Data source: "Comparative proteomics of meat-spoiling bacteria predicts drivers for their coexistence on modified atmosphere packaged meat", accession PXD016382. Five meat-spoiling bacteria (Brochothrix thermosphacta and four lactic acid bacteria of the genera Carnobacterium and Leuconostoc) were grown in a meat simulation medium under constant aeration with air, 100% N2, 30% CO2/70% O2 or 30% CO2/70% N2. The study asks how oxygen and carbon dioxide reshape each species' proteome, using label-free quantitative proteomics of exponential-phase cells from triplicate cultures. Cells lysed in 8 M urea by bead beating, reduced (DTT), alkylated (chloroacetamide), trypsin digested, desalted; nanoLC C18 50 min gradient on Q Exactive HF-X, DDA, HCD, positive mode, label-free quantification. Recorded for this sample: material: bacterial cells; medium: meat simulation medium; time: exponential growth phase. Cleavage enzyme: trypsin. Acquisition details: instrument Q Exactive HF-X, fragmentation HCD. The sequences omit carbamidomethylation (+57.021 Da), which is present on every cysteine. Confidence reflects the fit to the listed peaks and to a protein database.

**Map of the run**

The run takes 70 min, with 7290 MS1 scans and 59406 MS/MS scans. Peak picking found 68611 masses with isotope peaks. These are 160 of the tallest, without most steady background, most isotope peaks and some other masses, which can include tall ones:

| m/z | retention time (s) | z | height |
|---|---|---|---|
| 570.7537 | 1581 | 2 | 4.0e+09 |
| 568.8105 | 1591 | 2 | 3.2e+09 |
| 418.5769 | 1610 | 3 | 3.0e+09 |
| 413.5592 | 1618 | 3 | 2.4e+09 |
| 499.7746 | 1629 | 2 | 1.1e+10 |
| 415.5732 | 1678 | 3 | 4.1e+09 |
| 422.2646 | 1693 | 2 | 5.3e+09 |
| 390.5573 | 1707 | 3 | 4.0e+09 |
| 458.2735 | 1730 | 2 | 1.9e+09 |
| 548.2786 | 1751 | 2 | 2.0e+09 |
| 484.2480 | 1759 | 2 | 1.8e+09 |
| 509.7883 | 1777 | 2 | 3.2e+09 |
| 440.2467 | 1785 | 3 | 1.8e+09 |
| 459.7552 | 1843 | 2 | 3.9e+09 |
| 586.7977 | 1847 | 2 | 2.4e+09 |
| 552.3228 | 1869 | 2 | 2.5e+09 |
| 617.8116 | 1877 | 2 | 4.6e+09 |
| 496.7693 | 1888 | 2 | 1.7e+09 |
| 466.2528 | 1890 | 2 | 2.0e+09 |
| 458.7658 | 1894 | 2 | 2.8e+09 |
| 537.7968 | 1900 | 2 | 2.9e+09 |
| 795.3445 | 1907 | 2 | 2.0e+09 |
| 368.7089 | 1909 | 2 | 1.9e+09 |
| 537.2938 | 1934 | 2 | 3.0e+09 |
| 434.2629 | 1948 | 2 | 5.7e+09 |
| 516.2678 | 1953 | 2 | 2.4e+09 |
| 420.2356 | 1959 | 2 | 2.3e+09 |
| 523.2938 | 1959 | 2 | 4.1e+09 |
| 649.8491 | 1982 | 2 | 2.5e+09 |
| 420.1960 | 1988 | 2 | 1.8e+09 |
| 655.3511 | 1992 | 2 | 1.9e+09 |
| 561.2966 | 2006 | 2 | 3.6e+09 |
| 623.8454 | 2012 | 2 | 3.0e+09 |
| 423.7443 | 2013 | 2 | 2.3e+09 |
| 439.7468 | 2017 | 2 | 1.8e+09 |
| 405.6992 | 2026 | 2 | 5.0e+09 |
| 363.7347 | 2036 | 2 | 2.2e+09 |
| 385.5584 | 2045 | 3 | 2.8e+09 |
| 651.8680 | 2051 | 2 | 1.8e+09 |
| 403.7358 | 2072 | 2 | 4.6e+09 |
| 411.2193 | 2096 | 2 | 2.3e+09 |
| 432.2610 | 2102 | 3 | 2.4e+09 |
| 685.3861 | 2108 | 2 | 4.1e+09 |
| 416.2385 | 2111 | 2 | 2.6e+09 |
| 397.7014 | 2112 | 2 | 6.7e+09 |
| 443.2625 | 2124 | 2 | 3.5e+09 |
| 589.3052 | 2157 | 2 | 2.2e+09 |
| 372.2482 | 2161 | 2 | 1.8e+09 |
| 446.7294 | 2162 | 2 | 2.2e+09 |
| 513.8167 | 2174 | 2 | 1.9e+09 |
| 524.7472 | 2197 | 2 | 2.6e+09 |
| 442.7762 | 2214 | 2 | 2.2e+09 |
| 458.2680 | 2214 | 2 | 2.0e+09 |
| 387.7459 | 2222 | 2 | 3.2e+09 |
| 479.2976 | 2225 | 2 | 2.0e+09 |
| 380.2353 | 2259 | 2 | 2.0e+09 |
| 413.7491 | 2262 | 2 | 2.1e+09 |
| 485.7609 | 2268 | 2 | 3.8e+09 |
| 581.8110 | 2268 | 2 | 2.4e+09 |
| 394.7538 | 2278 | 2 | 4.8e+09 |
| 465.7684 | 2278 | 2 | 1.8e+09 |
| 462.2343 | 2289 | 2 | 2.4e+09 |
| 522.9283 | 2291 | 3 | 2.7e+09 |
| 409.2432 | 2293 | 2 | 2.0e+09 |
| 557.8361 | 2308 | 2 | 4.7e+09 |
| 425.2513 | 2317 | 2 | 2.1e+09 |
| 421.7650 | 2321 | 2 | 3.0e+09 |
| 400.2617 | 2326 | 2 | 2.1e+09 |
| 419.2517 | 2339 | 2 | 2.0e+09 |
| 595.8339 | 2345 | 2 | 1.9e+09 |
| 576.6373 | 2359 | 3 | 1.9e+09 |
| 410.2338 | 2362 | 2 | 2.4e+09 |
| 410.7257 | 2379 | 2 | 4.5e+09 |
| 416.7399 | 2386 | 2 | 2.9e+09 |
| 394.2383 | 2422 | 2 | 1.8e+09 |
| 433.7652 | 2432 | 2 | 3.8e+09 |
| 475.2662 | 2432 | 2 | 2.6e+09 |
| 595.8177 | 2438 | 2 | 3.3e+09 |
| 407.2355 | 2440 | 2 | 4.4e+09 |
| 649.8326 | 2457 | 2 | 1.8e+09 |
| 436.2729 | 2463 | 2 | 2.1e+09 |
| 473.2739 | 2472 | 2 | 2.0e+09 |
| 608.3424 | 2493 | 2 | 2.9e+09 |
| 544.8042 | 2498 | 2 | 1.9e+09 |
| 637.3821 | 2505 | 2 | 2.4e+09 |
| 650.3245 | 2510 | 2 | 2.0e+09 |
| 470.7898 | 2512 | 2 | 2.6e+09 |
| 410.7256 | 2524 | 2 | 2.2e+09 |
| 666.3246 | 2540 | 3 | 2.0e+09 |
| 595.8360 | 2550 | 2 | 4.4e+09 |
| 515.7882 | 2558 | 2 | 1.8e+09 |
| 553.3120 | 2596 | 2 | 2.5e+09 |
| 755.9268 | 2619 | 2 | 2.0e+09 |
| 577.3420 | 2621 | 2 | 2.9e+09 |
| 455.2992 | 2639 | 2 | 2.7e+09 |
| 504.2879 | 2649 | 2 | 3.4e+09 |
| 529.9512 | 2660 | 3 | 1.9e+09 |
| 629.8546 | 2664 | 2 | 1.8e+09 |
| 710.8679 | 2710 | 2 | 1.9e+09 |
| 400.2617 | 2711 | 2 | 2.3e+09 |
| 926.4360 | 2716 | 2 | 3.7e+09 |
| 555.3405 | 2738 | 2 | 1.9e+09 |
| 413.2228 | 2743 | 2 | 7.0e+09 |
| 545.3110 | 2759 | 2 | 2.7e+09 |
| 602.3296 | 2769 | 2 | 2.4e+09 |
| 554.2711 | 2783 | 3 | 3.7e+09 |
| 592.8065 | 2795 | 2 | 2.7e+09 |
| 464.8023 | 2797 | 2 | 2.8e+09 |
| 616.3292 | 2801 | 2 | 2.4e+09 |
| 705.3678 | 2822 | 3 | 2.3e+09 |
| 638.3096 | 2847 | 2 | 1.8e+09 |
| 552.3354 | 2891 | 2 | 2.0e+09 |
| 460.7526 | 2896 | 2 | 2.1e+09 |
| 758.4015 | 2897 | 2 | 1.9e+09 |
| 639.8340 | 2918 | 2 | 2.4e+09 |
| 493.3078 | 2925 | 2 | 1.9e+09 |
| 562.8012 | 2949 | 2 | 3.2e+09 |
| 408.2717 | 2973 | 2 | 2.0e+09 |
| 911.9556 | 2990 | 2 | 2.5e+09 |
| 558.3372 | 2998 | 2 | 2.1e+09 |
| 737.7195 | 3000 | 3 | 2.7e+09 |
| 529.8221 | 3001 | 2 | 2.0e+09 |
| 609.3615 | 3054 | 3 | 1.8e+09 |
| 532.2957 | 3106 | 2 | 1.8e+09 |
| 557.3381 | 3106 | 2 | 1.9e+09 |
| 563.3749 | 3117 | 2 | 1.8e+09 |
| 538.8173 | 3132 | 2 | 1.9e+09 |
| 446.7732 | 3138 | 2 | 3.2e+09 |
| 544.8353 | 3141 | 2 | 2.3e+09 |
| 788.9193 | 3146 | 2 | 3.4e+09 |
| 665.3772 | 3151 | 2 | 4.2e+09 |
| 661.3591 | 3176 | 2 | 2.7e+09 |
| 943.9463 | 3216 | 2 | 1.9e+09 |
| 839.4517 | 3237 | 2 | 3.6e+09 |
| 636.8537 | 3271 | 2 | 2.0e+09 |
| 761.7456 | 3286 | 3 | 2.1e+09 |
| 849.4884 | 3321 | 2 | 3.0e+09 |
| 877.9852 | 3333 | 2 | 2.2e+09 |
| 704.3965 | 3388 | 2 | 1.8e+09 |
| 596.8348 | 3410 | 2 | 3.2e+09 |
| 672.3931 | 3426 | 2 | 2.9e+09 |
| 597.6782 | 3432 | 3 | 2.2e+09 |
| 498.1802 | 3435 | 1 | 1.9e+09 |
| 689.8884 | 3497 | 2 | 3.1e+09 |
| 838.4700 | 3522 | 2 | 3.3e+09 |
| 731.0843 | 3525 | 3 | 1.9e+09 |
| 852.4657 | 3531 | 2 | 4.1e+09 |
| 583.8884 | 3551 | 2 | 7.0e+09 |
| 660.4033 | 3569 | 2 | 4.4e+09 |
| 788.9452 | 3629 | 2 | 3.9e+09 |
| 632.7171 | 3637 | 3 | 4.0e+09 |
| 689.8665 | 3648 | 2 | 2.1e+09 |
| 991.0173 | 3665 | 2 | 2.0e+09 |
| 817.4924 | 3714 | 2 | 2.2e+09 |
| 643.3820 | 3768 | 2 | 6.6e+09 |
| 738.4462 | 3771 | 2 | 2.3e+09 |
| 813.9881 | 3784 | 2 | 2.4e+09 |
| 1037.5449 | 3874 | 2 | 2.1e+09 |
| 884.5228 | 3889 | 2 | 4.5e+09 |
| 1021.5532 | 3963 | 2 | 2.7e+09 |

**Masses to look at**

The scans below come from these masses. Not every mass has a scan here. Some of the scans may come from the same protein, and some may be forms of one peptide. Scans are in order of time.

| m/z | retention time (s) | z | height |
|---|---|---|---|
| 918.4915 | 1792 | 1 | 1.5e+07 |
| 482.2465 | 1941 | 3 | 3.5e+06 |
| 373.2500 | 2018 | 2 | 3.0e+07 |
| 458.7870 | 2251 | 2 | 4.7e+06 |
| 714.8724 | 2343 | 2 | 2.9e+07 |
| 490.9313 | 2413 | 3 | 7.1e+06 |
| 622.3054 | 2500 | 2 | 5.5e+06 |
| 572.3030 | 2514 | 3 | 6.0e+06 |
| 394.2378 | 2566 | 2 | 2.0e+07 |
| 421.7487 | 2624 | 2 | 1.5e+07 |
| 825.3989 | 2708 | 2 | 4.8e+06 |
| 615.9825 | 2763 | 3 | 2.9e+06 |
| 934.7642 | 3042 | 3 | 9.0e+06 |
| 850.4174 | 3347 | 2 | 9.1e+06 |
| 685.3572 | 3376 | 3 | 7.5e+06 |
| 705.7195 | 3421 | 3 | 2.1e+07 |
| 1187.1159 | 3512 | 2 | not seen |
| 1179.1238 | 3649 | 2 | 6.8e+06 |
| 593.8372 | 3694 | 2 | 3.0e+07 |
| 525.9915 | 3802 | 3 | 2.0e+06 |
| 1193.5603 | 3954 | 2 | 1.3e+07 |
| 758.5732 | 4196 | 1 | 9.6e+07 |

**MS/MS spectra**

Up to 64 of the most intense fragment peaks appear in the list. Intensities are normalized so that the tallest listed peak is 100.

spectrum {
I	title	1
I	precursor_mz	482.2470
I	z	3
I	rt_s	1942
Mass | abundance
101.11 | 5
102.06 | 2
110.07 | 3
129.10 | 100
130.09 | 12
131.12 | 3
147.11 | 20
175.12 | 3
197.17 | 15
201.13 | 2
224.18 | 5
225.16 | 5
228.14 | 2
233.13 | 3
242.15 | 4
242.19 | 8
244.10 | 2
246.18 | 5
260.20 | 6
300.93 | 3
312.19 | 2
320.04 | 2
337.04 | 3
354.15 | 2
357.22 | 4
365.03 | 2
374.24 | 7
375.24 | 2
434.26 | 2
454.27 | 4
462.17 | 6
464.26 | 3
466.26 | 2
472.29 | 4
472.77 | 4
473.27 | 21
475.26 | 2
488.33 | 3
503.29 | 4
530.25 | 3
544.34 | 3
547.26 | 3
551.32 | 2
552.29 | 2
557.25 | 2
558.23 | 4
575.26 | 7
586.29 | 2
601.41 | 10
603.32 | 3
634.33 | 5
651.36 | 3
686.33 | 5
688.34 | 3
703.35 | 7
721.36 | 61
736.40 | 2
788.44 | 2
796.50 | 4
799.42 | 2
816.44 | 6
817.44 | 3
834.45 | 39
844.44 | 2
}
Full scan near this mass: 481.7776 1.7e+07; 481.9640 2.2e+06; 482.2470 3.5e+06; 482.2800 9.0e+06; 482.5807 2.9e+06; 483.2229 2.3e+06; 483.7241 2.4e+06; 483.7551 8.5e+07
Best candidate: LQM[Oxidation]INAEVM[Oxidation]AHR - weak, 40% or GSLRGYVFEDSSK - very weak, 5%
Different peptides fit this precursor.
From: DUF1128 domain-containing protein (CNY62_08725, A0A1D2LEA2), if the peptide is right
Ions assigned (top candidate): 110.07: imm H; 175.12: y1; 242.15: b2; 530.25: y4

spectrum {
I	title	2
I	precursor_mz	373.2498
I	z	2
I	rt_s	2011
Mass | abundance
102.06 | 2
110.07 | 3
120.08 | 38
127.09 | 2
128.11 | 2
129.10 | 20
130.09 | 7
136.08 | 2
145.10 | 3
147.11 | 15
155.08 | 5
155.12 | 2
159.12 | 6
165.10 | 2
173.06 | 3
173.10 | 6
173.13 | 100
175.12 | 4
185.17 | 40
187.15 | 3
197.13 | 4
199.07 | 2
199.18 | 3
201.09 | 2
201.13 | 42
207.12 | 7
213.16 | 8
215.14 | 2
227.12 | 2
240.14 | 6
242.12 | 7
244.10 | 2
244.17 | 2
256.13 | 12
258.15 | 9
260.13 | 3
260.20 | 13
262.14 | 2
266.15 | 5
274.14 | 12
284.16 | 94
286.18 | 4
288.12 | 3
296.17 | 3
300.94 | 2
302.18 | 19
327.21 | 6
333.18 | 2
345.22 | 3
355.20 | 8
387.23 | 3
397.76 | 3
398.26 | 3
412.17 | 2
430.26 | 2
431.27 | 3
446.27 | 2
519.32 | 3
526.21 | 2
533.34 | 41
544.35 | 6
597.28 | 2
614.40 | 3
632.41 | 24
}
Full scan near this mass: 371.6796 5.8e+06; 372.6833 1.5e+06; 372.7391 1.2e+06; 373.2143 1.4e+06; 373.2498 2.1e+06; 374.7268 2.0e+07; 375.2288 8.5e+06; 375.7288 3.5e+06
Best candidate: IVSSVIK - very strong, 98%
From: CDP-glycerol glycerophosphotransferase family protein (CNY62_04720, A0A1D2KKA5)
Ions assigned: 129.10: y1-H2O; 130.09: y1-NH3; 147.11: y1; 185.17: a2; 213.16: b2; 215.14: y4-NH3++; 256.13: internal VSS-H2O; 260.20: y2; 274.14: internal VSS; 387.23: b4; 533.34: y5; 614.40: y6-H2O; 632.41: y6

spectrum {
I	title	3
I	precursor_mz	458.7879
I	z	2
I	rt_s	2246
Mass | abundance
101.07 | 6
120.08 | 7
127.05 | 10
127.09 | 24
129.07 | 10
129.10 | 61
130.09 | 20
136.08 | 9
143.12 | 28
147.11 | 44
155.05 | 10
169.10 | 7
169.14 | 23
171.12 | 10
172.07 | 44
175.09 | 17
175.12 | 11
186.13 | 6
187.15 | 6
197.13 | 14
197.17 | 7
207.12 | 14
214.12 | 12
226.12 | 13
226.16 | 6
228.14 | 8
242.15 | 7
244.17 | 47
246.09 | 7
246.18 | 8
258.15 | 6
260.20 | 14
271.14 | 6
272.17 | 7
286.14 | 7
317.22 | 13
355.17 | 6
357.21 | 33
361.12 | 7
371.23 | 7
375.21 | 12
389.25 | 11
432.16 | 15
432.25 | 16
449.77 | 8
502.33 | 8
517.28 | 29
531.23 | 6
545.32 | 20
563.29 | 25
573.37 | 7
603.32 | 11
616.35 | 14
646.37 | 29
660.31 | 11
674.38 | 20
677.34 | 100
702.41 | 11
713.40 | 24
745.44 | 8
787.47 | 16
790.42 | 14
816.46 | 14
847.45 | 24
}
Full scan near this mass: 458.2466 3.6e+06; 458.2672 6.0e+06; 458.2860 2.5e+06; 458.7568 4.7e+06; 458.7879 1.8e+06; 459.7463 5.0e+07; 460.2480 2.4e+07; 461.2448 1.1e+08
Best candidate: KLGLDIEK at M+1 - moderate, 65%
From: CDP-glycerol glycerophosphotransferase family protein (CNY62_04720, A0A1D2KKA5), if the peptide is right
Ions assigned: 130.09: y1-NH3; 147.11: y1; 258.15: y2-H2O; 371.23: y3-H2O; 389.25: y3; 449.77: precursor-NH3++; 674.38: y6; 787.47: y7

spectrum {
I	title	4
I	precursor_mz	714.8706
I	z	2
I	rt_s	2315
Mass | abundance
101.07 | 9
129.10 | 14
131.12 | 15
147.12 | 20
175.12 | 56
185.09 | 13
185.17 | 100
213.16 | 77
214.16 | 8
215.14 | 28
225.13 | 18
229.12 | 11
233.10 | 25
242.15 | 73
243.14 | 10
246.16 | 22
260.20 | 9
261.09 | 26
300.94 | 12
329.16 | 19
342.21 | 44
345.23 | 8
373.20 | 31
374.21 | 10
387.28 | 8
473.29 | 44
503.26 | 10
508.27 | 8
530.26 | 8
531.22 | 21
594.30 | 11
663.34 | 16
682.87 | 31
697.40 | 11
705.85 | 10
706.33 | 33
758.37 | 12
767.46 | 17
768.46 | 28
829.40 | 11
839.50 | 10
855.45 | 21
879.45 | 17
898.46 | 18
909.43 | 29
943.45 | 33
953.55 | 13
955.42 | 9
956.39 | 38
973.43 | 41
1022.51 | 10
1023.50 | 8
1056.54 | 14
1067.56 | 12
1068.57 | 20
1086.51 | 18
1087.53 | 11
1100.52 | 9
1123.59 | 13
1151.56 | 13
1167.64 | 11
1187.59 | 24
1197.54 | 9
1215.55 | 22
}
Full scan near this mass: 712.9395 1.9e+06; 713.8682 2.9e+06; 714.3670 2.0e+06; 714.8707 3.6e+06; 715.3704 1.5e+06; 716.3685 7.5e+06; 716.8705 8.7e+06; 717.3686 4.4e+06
Best candidate: LQMINAEVM[Oxidation]AHR - very strong, 99%
From: DUF1128 domain-containing protein (CNY62_08725, A0A1D2LEA2)
Ions assigned: 101.07: imm Q; 175.12: y1; 225.13: b2-NH3; 242.15: b2; 373.20: b3; 530.26: y4; 594.30: y10++; 682.87: precursor-CH4SO++; 758.37: y6; 943.45: y8; 1056.54: y9; 1187.59: y10

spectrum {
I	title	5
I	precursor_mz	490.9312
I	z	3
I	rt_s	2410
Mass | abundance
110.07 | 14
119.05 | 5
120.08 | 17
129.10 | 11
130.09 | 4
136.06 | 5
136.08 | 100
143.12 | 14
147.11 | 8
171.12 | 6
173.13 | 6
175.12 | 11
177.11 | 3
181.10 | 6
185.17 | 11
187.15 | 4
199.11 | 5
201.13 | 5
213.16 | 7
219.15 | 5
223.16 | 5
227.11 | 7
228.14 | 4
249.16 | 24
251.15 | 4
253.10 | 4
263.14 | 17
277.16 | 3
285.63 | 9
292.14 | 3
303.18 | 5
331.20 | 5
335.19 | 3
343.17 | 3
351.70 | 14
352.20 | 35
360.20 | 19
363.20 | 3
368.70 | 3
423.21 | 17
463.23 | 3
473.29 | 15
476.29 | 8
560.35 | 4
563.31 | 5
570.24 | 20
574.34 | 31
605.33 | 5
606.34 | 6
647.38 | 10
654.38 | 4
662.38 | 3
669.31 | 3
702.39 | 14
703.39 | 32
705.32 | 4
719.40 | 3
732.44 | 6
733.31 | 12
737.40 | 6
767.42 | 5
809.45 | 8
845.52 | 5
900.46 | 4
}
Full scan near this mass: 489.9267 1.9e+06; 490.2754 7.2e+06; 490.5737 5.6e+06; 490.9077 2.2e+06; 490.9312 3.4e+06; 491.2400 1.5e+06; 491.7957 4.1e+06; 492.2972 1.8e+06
Best candidate: YQSAFNLSADKVK - strong, 90%
From: CDP-glycerol glycerophosphotransferase family protein (CNY62_04720, A0A1D2KKA5)
Ions assigned: 120.08: imm F; 130.09: y1-NH3; 136.08: imm Y; 147.11: y1; 560.35: y5; 647.38: y6

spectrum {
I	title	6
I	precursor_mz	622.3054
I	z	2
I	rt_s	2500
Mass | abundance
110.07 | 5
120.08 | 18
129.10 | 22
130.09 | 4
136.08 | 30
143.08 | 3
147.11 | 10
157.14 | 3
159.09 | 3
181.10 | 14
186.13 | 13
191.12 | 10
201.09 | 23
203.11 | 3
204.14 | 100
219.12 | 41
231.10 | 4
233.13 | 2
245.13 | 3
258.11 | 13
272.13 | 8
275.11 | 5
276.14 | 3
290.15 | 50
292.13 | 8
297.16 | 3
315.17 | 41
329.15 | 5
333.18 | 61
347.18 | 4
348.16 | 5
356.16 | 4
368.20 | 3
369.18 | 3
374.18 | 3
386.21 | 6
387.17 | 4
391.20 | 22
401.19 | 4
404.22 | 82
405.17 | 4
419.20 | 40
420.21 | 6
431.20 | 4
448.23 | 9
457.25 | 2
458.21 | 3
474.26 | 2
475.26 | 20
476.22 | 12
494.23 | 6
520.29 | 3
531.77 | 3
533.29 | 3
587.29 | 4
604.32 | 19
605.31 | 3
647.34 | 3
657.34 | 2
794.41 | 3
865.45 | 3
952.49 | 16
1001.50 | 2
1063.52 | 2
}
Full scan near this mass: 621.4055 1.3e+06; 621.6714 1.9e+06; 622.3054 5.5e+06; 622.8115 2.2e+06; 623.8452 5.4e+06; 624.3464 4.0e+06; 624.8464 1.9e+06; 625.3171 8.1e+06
Relative to scan 5, the neutral mass is about 227.18 Da lighter. Recurring here: scan 5's y1. Shifted by that mass: scan 5's y5 to 333.18 (y3 here), y6 to 420.21 (y4 here).
Best candidate: YQSAFNLSADK - strong, 90%
From: CDP-glycerol glycerophosphotransferase family protein (CNY62_04720, A0A1D2KKA5)
Ions assigned: 120.08: imm F; 129.10: y1-H2O; 130.09: y1-NH3; 136.08: imm Y; 147.11: y1; 275.11: b2-NH3; 292.13: b2; 315.17: y3-H2O; 333.18: y3; 386.21: internal NLSA; 420.21: y4; 531.77: y10-H2O++; 647.34: y6; 794.41: y7; 865.45: y8; 952.49: y9; 1063.52: y10-NH3

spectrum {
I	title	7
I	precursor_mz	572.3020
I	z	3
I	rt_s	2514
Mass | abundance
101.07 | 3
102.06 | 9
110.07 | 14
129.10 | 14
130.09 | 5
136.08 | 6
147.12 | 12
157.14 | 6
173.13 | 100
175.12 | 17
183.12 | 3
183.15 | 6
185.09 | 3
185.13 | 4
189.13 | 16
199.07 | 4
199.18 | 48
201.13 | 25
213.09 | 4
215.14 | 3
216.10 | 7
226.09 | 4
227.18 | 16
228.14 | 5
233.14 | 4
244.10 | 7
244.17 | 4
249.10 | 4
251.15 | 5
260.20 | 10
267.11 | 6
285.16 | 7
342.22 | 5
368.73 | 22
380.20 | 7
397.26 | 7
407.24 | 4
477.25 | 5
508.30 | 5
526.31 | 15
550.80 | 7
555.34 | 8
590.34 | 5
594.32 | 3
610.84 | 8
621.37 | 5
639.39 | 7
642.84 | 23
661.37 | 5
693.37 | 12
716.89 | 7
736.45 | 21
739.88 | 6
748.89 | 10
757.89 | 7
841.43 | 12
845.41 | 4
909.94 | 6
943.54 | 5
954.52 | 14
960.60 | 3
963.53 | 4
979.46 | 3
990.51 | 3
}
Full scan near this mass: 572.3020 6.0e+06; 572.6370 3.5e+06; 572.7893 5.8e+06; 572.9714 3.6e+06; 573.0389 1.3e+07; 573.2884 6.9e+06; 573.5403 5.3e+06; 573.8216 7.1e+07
Best candidate: SLETPSHENVTIM[Oxidation]LK - very strong, 99%
From: DUF1128 domain-containing protein (CNY62_08725, A0A1D2LEA2)
Ions assigned: 102.06: imm E; 110.07: imm H; 129.10: y1-H2O; 130.09: y1-NH3; 147.12: y1; 173.13: a2; 183.12: b2-H2O; 201.13: b2; 260.20: y2; 407.24: y3; 550.80: y9++; 594.32: y10++; 610.84: y11-CH4SO++; 621.37: y5; 642.84: y11++; 661.37: y12-CH4SO++; 693.37: y12++; 748.89: y13-H2O++; 757.89: y13++; 963.53: y8
Probable co-eluting peptide: ILNEECQHLDEGNPIEHIK, 4+, precursor 572.79. Ions: 227.18: b2; 397.26: y3; 526.31: y4; 639.39: y5; 736.45: y6

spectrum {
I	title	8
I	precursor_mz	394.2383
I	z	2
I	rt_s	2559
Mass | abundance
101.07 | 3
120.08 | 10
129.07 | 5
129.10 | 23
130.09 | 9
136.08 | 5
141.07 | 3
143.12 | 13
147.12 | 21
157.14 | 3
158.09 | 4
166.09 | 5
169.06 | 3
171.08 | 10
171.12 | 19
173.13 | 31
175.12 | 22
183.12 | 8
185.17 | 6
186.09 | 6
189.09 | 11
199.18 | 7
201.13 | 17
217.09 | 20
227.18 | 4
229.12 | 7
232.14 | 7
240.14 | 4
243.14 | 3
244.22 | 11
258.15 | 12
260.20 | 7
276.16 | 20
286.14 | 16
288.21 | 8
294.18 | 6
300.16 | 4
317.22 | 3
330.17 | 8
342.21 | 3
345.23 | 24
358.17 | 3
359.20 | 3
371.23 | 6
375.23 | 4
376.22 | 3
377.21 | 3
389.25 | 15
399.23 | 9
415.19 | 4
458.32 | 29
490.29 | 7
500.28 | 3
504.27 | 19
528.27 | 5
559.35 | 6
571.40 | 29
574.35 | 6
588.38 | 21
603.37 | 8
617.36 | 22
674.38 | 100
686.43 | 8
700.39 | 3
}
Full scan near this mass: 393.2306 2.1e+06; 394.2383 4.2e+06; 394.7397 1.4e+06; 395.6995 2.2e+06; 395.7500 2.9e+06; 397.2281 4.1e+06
Best candidate: LGLDIEK - strong, 95%
From: CDP-glycerol glycerophosphotransferase family protein (CNY62_04720, A0A1D2KKA5)
Ions assigned: 129.10: y1-H2O; 130.09: y1-NH3; 143.12: a2; 147.12: y1; 171.12: b2; 258.15: y2-H2O; 276.16: y2; 286.14: internal GLD; 358.17: internal DIE; 371.23: y3-H2O; 389.25: y3; 399.23: b4; 504.27: y4; 617.36: y5; 674.38: y6
Probable co-eluting peptide: TDLLIGR, 2+, precursor 394.24. Ions: 175.12: y1; 217.09: b2; 232.14: y2; 330.17: b3; 345.23: y3; 458.32: y4; 571.40: y5; 686.43: y6

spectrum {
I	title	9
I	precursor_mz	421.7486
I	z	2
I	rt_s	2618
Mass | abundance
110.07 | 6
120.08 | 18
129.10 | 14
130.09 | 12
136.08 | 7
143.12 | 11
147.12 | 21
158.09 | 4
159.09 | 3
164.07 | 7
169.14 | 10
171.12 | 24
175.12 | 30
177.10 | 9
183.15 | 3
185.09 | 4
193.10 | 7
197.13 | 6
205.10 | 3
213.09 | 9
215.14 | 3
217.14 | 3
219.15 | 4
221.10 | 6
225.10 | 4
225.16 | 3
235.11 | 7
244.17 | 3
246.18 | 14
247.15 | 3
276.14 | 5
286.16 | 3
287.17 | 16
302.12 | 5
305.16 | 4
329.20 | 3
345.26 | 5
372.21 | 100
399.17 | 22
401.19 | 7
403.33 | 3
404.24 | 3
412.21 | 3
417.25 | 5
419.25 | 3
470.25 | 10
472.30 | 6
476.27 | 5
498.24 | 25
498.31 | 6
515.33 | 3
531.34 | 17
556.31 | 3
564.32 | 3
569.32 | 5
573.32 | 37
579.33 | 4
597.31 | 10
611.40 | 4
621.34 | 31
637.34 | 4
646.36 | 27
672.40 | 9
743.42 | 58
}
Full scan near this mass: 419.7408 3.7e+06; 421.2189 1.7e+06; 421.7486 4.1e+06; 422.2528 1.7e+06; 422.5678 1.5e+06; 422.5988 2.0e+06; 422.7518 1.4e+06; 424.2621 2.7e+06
Best candidate: VPDWVVK - very strong, 98%
From: CDP-glycerol glycerophosphotransferase family protein (CNY62_04720, A0A1D2KKA5)
Ions assigned: 129.10: y1-H2O; 130.09: y1-NH3; 147.12: y1; 159.09: imm W; 169.14: a2; 185.09: internal PD-CO; 197.13: b2; 213.09: internal PD; 246.18: y2; 286.16: internal WV; 302.12: internal DW; 345.26: y3; 372.21: y6++; 399.17: internal PDW; 401.19: internal DWV; 470.25: a4; 498.24: b4; 531.34: y4; 569.32: a5; 597.31: b5; 646.36: y5; 743.42: y6

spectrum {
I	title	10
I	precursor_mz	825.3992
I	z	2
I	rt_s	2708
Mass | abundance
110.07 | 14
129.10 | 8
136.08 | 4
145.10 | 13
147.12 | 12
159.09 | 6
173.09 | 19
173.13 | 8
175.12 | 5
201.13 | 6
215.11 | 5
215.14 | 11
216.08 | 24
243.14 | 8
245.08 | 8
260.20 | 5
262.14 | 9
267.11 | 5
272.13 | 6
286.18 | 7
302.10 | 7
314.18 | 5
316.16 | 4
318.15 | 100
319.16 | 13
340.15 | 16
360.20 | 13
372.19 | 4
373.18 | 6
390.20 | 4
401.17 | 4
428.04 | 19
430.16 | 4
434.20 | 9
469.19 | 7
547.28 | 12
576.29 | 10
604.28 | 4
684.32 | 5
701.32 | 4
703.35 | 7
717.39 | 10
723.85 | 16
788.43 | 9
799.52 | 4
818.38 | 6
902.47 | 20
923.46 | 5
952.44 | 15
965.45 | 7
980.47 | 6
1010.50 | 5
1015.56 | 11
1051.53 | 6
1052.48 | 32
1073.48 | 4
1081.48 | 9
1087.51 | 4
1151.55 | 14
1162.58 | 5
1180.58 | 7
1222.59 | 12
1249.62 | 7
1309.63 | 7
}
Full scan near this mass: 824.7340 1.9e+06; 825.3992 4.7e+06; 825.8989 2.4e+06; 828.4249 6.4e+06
Best candidate: VDGESM[Oxidation]INAGILDGDK - very strong, 99%
From: LexA repressor (lexA, A0A1D2L8G1)
Ions assigned: 129.10: y1-H2O; 147.12: y1; 215.11: b2; 262.14: y2; 272.13: b3; 319.16: y3; 373.18: a4; 401.17: b4; 434.20: y4; 547.28: y5; 717.39: y7; 788.43: y8; 902.47: y9; 1015.56: y10; 1162.58: y11; 1249.62: y12

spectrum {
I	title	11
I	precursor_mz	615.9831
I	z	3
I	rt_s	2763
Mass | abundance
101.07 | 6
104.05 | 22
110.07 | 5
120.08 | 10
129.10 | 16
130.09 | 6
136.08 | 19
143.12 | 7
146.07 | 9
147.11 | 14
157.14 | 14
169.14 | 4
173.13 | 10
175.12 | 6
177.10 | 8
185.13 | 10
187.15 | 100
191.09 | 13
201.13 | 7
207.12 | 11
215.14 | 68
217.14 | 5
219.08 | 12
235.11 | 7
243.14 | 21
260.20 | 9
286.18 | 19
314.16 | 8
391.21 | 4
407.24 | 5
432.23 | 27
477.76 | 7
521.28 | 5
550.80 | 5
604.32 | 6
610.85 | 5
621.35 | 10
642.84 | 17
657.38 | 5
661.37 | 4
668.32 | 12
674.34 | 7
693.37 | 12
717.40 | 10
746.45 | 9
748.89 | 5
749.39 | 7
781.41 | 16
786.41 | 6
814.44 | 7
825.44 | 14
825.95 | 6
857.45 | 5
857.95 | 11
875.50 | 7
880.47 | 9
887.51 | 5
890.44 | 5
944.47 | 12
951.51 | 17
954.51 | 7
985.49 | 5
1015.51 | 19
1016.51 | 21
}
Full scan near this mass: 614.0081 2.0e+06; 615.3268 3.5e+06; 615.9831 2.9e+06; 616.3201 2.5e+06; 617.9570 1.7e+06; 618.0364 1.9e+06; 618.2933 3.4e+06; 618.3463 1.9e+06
Against scan 7, the neutral mass is about 131.04 Da heavier. Shared peaks include that scan's y1, y2, y3, y9++, y11++ and y12++.
Best candidate: MSLETPSHENVTIM[Oxidation]LK - very strong, 99%
From: DUF1128 domain-containing protein (CNY62_08725, A0A1D2LEA2)
Ions assigned: 104.05: imm M; 110.07: imm H; 129.10: y1-H2O; 130.09: y1-NH3; 147.11: y1; 191.09: a2; 219.08: b2; 260.20: y2; 314.16: b3-H2O; 407.24: y3; 550.80: y9++; 610.85: y11-CH4SO++; 642.84: y11++; 661.37: y12-CH4SO++; 693.37: y12++; 748.89: y13-H2O++; 749.39: y13-H2O++ M+1; 814.44: y14++; 825.95: y15-CH4SO++; 857.95: y15++

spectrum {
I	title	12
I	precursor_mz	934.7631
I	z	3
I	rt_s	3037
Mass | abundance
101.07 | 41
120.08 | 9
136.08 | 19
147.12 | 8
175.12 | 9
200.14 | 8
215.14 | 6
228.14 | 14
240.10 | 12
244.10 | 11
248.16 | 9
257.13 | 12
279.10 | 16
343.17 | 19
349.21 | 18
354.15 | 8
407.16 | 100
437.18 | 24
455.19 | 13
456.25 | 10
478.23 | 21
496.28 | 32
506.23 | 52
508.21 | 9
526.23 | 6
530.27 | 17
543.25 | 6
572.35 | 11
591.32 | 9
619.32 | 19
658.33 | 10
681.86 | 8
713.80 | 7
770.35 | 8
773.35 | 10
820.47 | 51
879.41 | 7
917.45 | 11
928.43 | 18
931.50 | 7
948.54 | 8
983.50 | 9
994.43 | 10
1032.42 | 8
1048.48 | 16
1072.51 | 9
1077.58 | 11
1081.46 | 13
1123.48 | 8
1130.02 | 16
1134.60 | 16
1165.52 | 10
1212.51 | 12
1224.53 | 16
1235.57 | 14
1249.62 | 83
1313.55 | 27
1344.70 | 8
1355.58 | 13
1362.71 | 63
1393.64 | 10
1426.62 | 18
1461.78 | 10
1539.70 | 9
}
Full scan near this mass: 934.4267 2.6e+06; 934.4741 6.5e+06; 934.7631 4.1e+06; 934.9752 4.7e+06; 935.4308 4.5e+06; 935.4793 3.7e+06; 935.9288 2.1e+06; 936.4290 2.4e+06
Best candidate: QQNTAYDNDIVIAMTEDDEATCKR at M+1 - very strong, 99%
From: LexA repressor (lexA, A0A1D2L8G1)
Ions assigned: 101.07: a1; 136.08: imm Y; 175.12: y1; 240.10: b2-NH3; 257.13: b2; 343.17: internal NDI; 354.15: b3-NH3; 455.19: b4-NH3; 526.23: b5-NH3; 543.25: b5; 713.80: y12++; 770.35: y13++; 879.41: y7; 928.43: precursor-H2O+++; 994.43: y8; 1032.42: b9-H2O; 1048.48: y18++; 1123.48: y9; 1130.02: y19++; 1165.52: y20++; 1224.53: y10; 1355.58: y11; 1426.62: y12; 1539.70: y13

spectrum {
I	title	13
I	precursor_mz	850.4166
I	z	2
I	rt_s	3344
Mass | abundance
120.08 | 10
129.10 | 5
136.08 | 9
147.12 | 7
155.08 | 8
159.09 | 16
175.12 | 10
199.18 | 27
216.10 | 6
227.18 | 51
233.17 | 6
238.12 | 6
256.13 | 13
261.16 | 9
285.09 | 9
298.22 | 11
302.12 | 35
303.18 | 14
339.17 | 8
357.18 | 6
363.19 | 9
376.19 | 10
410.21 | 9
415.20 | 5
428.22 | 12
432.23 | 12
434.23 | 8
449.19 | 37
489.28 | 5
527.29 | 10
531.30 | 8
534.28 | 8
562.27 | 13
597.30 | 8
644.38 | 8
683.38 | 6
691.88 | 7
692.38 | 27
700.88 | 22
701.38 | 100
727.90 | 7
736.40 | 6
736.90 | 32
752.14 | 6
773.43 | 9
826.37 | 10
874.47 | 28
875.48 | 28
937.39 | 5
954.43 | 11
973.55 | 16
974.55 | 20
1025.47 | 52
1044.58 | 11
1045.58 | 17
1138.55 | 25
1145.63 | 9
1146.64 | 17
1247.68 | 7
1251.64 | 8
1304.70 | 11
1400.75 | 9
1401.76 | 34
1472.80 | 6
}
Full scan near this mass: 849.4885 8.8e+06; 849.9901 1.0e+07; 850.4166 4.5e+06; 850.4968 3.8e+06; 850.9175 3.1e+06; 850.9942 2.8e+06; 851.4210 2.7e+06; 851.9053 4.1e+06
Best candidate: WDFLIAQNDYASEK - very strong, 99%
From: CDP-glycerol glycerophosphotransferase family protein (CNY62_04720, A0A1D2KKA5)
Ions assigned: 120.08: imm F; 129.10: y1-H2O; 136.08: imm Y; 147.12: y1; 159.09: imm W; 302.12: b2; 363.19: y3; 376.19: internal DFL; 434.23: y4; 449.19: b3; 489.28: internal DFLI; 534.28: a4; 562.27: b4; 597.30: y5; 826.37: y7; 954.43: y8; 1025.47: y9; 1138.55: y10; 1251.64: y11
Probable co-eluting peptide: LLAPGTTAVTELVEQR, 2+, precursor 849.49. Ions: 175.12: y1; 227.18: b2; 298.22: b3; 303.18: y2; 432.23: y3; 531.30: y4; 644.38: y5; 773.43: y6; 874.47: y7; 973.55: y8; 1044.58: y9; 1145.63: y10; 1400.75: y13

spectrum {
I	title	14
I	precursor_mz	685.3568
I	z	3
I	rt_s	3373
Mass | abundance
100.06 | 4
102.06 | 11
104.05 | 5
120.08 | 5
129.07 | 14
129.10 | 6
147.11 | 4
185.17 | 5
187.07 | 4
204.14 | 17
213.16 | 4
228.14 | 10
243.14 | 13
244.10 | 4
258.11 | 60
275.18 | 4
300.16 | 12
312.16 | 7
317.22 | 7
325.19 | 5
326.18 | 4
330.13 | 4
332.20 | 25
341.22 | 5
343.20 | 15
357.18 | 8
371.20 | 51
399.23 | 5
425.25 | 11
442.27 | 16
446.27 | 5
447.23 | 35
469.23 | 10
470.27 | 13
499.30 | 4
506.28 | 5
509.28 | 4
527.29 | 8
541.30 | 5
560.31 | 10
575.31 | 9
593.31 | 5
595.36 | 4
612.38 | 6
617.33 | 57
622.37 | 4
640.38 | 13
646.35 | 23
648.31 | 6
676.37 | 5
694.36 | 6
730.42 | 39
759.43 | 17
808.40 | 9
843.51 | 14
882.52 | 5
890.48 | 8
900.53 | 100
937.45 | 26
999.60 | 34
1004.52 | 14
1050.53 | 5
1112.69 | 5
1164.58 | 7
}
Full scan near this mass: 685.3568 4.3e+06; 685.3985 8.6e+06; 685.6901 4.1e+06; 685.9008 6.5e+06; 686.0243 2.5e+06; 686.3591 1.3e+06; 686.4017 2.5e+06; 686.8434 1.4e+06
Best candidate: RTTFSTNELNMLAEEIGK - very strong, 99%
From: DUF1128 domain-containing protein (CNY62_08725, A0A1D2LEA2)
Ions assigned: 102.06: imm E; 104.05: imm M; 120.08: imm F; 129.10: y1-H2O; 147.11: y1; 204.14: y2; 300.16: internal EIG; 317.22: y3; 330.13: internal AEE; 357.18: internal NEL; 446.27: y4; 469.23: b8++; 506.28: b4; 575.31: y5; 593.31: b5; 646.35: y6; 648.31: b11++; 694.36: b6; 759.43: y7; 808.40: b7; 890.48: y8; 937.45: b8; 1004.52: y9; 1050.53: b9; 1164.58: b10

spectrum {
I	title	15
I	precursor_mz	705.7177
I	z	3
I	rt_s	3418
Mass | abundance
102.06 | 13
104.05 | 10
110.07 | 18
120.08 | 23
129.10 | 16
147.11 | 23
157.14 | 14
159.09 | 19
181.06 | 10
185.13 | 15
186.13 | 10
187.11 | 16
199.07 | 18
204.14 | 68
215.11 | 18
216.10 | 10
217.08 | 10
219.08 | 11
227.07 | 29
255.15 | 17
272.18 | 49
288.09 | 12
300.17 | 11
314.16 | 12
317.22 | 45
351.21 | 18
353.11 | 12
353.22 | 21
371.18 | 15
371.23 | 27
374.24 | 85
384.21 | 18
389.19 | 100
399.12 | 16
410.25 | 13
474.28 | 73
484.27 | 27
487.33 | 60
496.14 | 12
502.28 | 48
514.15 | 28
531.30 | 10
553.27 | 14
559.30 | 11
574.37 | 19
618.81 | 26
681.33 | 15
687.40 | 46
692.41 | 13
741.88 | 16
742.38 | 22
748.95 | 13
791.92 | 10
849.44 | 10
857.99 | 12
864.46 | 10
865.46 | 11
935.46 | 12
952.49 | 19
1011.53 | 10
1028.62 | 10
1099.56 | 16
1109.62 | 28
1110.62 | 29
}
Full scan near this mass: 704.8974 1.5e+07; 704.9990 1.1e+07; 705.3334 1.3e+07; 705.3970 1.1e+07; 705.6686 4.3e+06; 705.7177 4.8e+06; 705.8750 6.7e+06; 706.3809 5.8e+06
Best candidate: VDGESMINAGILDGDKLIVR - strong, 90%
From: LexA repressor (lexA, A0A1D2L8G1)
Ions assigned: 102.06: imm E; 104.05: imm M; 187.11: a2; 215.11: b2; 692.41: y13++; 748.95: y14++; 857.99: y16++; 1028.62: y9
Probable co-eluting peptide: EDGDDVFVHFSAIQSDGFK, 3+, precursor 705.00. Ions: 147.11: y1; 351.21: y3; 553.27: y5; 681.33: y6; 865.46: y8; 952.49: y9; 1099.56: y10

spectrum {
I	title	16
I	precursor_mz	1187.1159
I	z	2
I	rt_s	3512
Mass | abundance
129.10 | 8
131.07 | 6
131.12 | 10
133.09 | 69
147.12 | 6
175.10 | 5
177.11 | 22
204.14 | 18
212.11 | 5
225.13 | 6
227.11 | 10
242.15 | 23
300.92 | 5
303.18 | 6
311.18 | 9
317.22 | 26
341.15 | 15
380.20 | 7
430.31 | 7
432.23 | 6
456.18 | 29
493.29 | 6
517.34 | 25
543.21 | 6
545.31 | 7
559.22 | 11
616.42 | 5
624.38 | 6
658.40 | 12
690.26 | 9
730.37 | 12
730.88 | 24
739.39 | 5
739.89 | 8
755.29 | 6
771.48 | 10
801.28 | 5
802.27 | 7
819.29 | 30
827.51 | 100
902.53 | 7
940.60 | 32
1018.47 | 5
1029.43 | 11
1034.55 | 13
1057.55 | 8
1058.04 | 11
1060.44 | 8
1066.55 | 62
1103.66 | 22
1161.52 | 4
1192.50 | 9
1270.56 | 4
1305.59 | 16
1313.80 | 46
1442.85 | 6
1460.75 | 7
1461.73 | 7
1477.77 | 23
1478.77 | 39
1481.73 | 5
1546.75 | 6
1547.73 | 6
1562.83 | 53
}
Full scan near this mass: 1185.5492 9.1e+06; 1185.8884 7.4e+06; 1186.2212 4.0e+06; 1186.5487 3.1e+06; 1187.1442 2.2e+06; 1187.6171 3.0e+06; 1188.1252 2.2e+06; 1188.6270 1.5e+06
Best candidate: LQPENDSM[Oxidation]EPIYLPNVSILGK - strong, 90%
From: LexA repressor (lexA, A0A1D2L8G1)
Ions assigned: 129.10: y1-H2O; 147.12: y1; 204.14: y2; 212.11: internal PN; 225.13: b2-NH3; 227.11: internal PE; 242.15: b2; 311.18: internal PNV; 317.22: y3; 341.15: internal PEN; 430.31: y4; 456.18: internal PEND; 517.34: y5; 543.21: internal PENDS; 624.38: internal PNVSIL; 827.51: y8; 940.60: y9; 1034.55: y19-CH4SO++; 1057.55: y19-H2O++; 1058.04: y19-NH3++; 1060.44: b9; 1066.55: y19++; 1103.66: y10; 1313.80: y12; 1442.85: y13

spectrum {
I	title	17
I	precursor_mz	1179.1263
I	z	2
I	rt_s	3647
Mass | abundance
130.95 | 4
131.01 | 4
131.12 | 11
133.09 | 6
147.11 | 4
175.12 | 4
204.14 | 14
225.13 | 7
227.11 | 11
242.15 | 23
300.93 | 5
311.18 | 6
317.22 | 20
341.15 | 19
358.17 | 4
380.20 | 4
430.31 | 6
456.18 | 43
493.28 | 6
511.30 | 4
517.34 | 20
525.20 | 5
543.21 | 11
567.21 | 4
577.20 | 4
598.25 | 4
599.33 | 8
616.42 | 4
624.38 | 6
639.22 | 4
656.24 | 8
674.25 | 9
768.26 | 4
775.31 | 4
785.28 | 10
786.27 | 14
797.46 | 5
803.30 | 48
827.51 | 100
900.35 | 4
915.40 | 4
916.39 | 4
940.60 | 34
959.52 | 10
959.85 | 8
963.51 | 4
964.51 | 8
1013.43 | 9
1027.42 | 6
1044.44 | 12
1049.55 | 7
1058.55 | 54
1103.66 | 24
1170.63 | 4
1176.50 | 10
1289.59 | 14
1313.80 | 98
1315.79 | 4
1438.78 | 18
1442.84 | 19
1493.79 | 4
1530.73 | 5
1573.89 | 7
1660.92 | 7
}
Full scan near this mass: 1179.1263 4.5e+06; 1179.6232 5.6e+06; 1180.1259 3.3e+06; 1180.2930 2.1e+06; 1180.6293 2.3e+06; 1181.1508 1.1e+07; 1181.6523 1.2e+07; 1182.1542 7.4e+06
Against scan 16, the neutral mass is about 15.98 Da lighter. Recurring here: that scan's y3, y4, y5, y8, y9, y10, y12 and y13. Moved by the same mass, divided by the ion's charge: scan 16's b9 to 1044.44, y19++ to 1058.55.
Best candidate: LQPENDSMEPIYLPNVSILGK - very strong, 99%
From: LexA repressor (lexA, A0A1D2L8G1)
Ions assigned: 147.11: y1; 204.14: y2; 225.13: b2-NH3; 227.11: internal PE; 242.15: b2; 311.18: internal PNV; 317.22: y3; 341.15: internal PEN; 430.31: y4; 456.18: internal PEND; 511.30: internal PNVSI; 517.34: y5; 543.21: internal PENDS; 624.38: internal PNVSIL; 674.25: internal PENDSM; 827.51: y8; 915.40: b8; 940.60: y9; 1027.42: b9-NH3; 1044.44: b9; 1049.55: y19-H2O++; 1058.55: y19++; 1103.66: y10; 1313.80: y12; 1442.84: y13; 1530.73: b13; 1573.89: y14; 1660.92: y15

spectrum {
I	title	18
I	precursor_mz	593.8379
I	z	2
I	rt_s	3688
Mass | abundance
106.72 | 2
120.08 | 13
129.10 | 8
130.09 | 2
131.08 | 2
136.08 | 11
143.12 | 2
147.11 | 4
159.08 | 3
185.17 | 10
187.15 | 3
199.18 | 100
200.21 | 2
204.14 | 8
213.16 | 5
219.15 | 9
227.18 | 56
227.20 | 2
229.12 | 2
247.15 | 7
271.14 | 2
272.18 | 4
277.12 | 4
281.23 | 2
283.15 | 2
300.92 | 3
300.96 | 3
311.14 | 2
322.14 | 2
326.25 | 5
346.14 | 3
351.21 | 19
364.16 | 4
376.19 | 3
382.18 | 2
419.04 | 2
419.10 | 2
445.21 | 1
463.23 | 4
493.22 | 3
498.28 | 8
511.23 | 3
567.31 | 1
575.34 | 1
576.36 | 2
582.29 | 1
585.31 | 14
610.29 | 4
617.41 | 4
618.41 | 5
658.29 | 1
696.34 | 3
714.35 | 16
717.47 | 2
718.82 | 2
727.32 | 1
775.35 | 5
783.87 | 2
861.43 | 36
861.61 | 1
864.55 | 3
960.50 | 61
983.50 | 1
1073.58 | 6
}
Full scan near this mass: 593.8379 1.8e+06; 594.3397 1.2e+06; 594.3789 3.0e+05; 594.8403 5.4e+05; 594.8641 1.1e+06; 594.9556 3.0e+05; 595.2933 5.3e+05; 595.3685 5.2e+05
Best candidate: IIVFESFFGK - very strong, 99%
From: CDP-glycerol glycerophosphotransferase family protein (CNY62_04720, A0A1D2KKA5)
Ions assigned: 120.08: imm F; 129.10: y1-H2O; 130.09: y1-NH3; 147.11: y1; 185.17: internal IV-CO; 199.18: a2; 204.14: y2; 213.16: internal IV; 219.15: internal VF-CO; 227.18: b2; 247.15: internal VF; 277.12: internal FE; 326.25: b3; 346.14: internal FES-H2O; 351.21: y3; 364.16: internal FES; 376.19: internal VFE; 382.18: internal SFF; 498.28: y4; 511.23: internal FESF; 585.31: y5; 696.34: y6-H2O; 714.35: y6; 861.43: y7; 960.50: y8; 1073.58: y9

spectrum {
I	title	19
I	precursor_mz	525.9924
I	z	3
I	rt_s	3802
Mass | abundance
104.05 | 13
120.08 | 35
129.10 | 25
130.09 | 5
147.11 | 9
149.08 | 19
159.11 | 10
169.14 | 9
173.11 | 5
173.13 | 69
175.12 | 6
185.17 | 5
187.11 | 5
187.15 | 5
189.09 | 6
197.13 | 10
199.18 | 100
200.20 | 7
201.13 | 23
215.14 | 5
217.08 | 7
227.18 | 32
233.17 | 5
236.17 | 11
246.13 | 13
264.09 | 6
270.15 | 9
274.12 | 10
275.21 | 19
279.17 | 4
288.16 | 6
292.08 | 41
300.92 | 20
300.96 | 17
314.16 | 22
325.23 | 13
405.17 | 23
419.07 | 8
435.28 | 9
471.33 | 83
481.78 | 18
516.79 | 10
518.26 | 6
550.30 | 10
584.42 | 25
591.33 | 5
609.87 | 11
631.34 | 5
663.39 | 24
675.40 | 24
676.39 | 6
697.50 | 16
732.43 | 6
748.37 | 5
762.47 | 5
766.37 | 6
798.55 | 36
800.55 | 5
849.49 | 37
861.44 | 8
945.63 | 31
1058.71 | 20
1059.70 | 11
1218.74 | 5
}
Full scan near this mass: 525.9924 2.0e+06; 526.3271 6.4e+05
Best candidate: LIMCLFTLLPVKK - very strong, 99%
From: CDP-glycerol glycerophosphotransferase family protein (CNY62_04720, A0A1D2KKA5)
Ions assigned: 104.05: imm M; 120.08: imm F; 129.10: y1-H2O; 130.09: y1-NH3; 147.11: y1; 169.14: internal PV-CO; 187.15: internal TL-CO; 197.13: internal PV; 199.18: a2; 215.14: internal TL; 227.18: b2; 236.17: y4++; 246.13: internal CL-CO; 264.09: internal MC-CO; 274.12: internal CL; 275.21: y2; 292.08: internal MC; 325.23: internal PVK; 405.17: internal IMC; 471.33: y4; 518.26: b4; 584.42: y5; 609.87: y10++; 631.34: b5; 675.40: y11++; 697.50: y6; 798.55: y7; 861.44: b7-H2O; 945.63: y8; 1058.71: y9; 1218.74: y10

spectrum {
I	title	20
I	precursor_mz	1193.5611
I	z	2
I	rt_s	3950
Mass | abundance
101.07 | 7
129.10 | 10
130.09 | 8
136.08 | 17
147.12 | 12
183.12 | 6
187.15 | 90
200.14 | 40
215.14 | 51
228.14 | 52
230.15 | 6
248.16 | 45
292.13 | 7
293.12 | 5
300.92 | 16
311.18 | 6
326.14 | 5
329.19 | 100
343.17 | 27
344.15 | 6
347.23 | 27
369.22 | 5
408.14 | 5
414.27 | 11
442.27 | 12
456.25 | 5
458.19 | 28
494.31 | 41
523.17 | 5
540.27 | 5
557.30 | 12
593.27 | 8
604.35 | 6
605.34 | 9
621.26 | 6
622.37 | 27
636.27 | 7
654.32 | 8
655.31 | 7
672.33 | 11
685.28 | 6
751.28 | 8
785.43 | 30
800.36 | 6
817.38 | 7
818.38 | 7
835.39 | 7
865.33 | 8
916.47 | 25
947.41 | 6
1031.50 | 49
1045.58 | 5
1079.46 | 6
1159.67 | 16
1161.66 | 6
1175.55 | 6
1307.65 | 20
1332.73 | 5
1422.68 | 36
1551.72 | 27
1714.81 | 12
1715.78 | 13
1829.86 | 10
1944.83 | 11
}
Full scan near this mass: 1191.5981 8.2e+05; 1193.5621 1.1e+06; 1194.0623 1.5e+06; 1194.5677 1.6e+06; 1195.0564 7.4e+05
Best candidate: TINLDDYEDLYDMYQFVTK - very strong, 99%
From: DUF1128 domain-containing protein (CNY62_08725, A0A1D2LEA2)
Ions assigned: 101.07: imm Q; 129.10: y1-H2O; 130.09: y1-NH3; 136.08: imm Y; 147.12: y1; 187.15: a2; 200.14: internal IN-CO; 215.14: b2; 228.14: internal IN; 230.15: y2-H2O; 248.16: y2; 292.13: internal YQ; 293.12: internal YE; 311.18: b3-H2O; 329.19: b3; 343.17: internal NLD; 347.23: y3; 408.14: internal DYE; 414.27: a4; 442.27: b4; 456.25: internal INLD; 458.19: internal NLDD; 494.31: y4; 523.17: internal DDYE; 540.27: b5-NH3; 557.30: b5; 604.35: y5-H2O; 605.34: y5-NH3; 622.37: y5; 654.32: y10++; 655.31: b6-NH3; 672.33: b6; 785.43: y6; 817.38: b7-H2O; 818.38: b7-NH3; 835.39: b7; 916.47: y7; 947.41: b8-NH3; 1031.50: y8; 1079.46: b9; 1307.65: y10; 1422.68: y11; 1551.72: y12; 1714.81: y13; 1944.83: y15

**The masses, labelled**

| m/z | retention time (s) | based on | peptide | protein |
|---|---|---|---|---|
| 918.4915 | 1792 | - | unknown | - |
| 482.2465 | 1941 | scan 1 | LQM[Oxidation]INAEVM[Oxidation]AHR (only a guess) | DUF1128 domain-containing protein (A0A1D2LEA2), if the peptide is right |
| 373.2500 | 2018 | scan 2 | IVSSVIK | CDP-glycerol glycerophosphotransferase family protein (A0A1D2KKA5) |
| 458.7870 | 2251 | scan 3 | KLGLDIEK at M+1 (uncertain) | CDP-glycerol glycerophosphotransferase family protein (A0A1D2KKA5), if the peptide is right |
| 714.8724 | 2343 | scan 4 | LQMINAEVM[Oxidation]AHR | DUF1128 domain-containing protein (A0A1D2LEA2) |
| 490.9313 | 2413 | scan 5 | YQSAFNLSADKVK | CDP-glycerol glycerophosphotransferase family protein (A0A1D2KKA5) |
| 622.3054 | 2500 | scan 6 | YQSAFNLSADK | CDP-glycerol glycerophosphotransferase family protein (A0A1D2KKA5) |
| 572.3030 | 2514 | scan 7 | SLETPSHENVTIM[Oxidation]LK | DUF1128 domain-containing protein (A0A1D2LEA2) |
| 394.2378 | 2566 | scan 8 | LGLDIEK | CDP-glycerol glycerophosphotransferase family protein (A0A1D2KKA5) |
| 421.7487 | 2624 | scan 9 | VPDWVVK | CDP-glycerol glycerophosphotransferase family protein (A0A1D2KKA5) |
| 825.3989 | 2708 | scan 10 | VDGESM[Oxidation]INAGILDGDK | lexA |
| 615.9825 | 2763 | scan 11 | MSLETPSHENVTIM[Oxidation]LK | DUF1128 domain-containing protein (A0A1D2LEA2) |
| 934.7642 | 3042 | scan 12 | QQNTAYDNDIVIAMTEDDEATCKR at M+1 | lexA |
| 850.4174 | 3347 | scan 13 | WDFLIAQNDYASEK | CDP-glycerol glycerophosphotransferase family protein (A0A1D2KKA5) |
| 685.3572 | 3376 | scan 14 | RTTFSTNELNMLAEEIGK | DUF1128 domain-containing protein (A0A1D2LEA2) |
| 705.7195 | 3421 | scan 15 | VDGESMINAGILDGDKLIVR | lexA |
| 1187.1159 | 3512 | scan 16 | LQPENDSM[Oxidation]EPIYLPNVSILGK | lexA |
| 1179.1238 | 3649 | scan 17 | LQPENDSMEPIYLPNVSILGK | lexA |
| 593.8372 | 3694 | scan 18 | IIVFESFFGK | CDP-glycerol glycerophosphotransferase family protein (A0A1D2KKA5) |
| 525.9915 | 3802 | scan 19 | LIMCLFTLLPVKK | CDP-glycerol glycerophosphotransferase family protein (A0A1D2KKA5) |
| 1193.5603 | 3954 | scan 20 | TINLDDYEDLYDMYQFVTK | DUF1128 domain-containing protein (A0A1D2LEA2) |
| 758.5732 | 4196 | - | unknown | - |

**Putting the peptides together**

- Scans 2, 5, 6, 8, 9, 13, 18 and 19: 8 peptides of CDP-glycerol glycerophosphotransferase family protein (CNY62_04720, A0A1D2KKA5). These scans cover residues 8-30, 97-103, 121-127, 149-175 and 372-378 of its 384 residues. Scan 3 may belong here too.
- Scans 4, 7, 11, 14 and 20: 5 peptides of DUF1128 domain-containing protein (CNY62_08725, A0A1D2LEA2). These scans cover residues 1-16 and 22-70 of its 76 residues. Scan 1 may belong here too.
- Scans 10, 12, 15, 16 and 17: 4 peptides of LexA repressor (lexA, A0A1D2L8G1). These scans cover residues 120-163 and 173-193 of its 201 residues.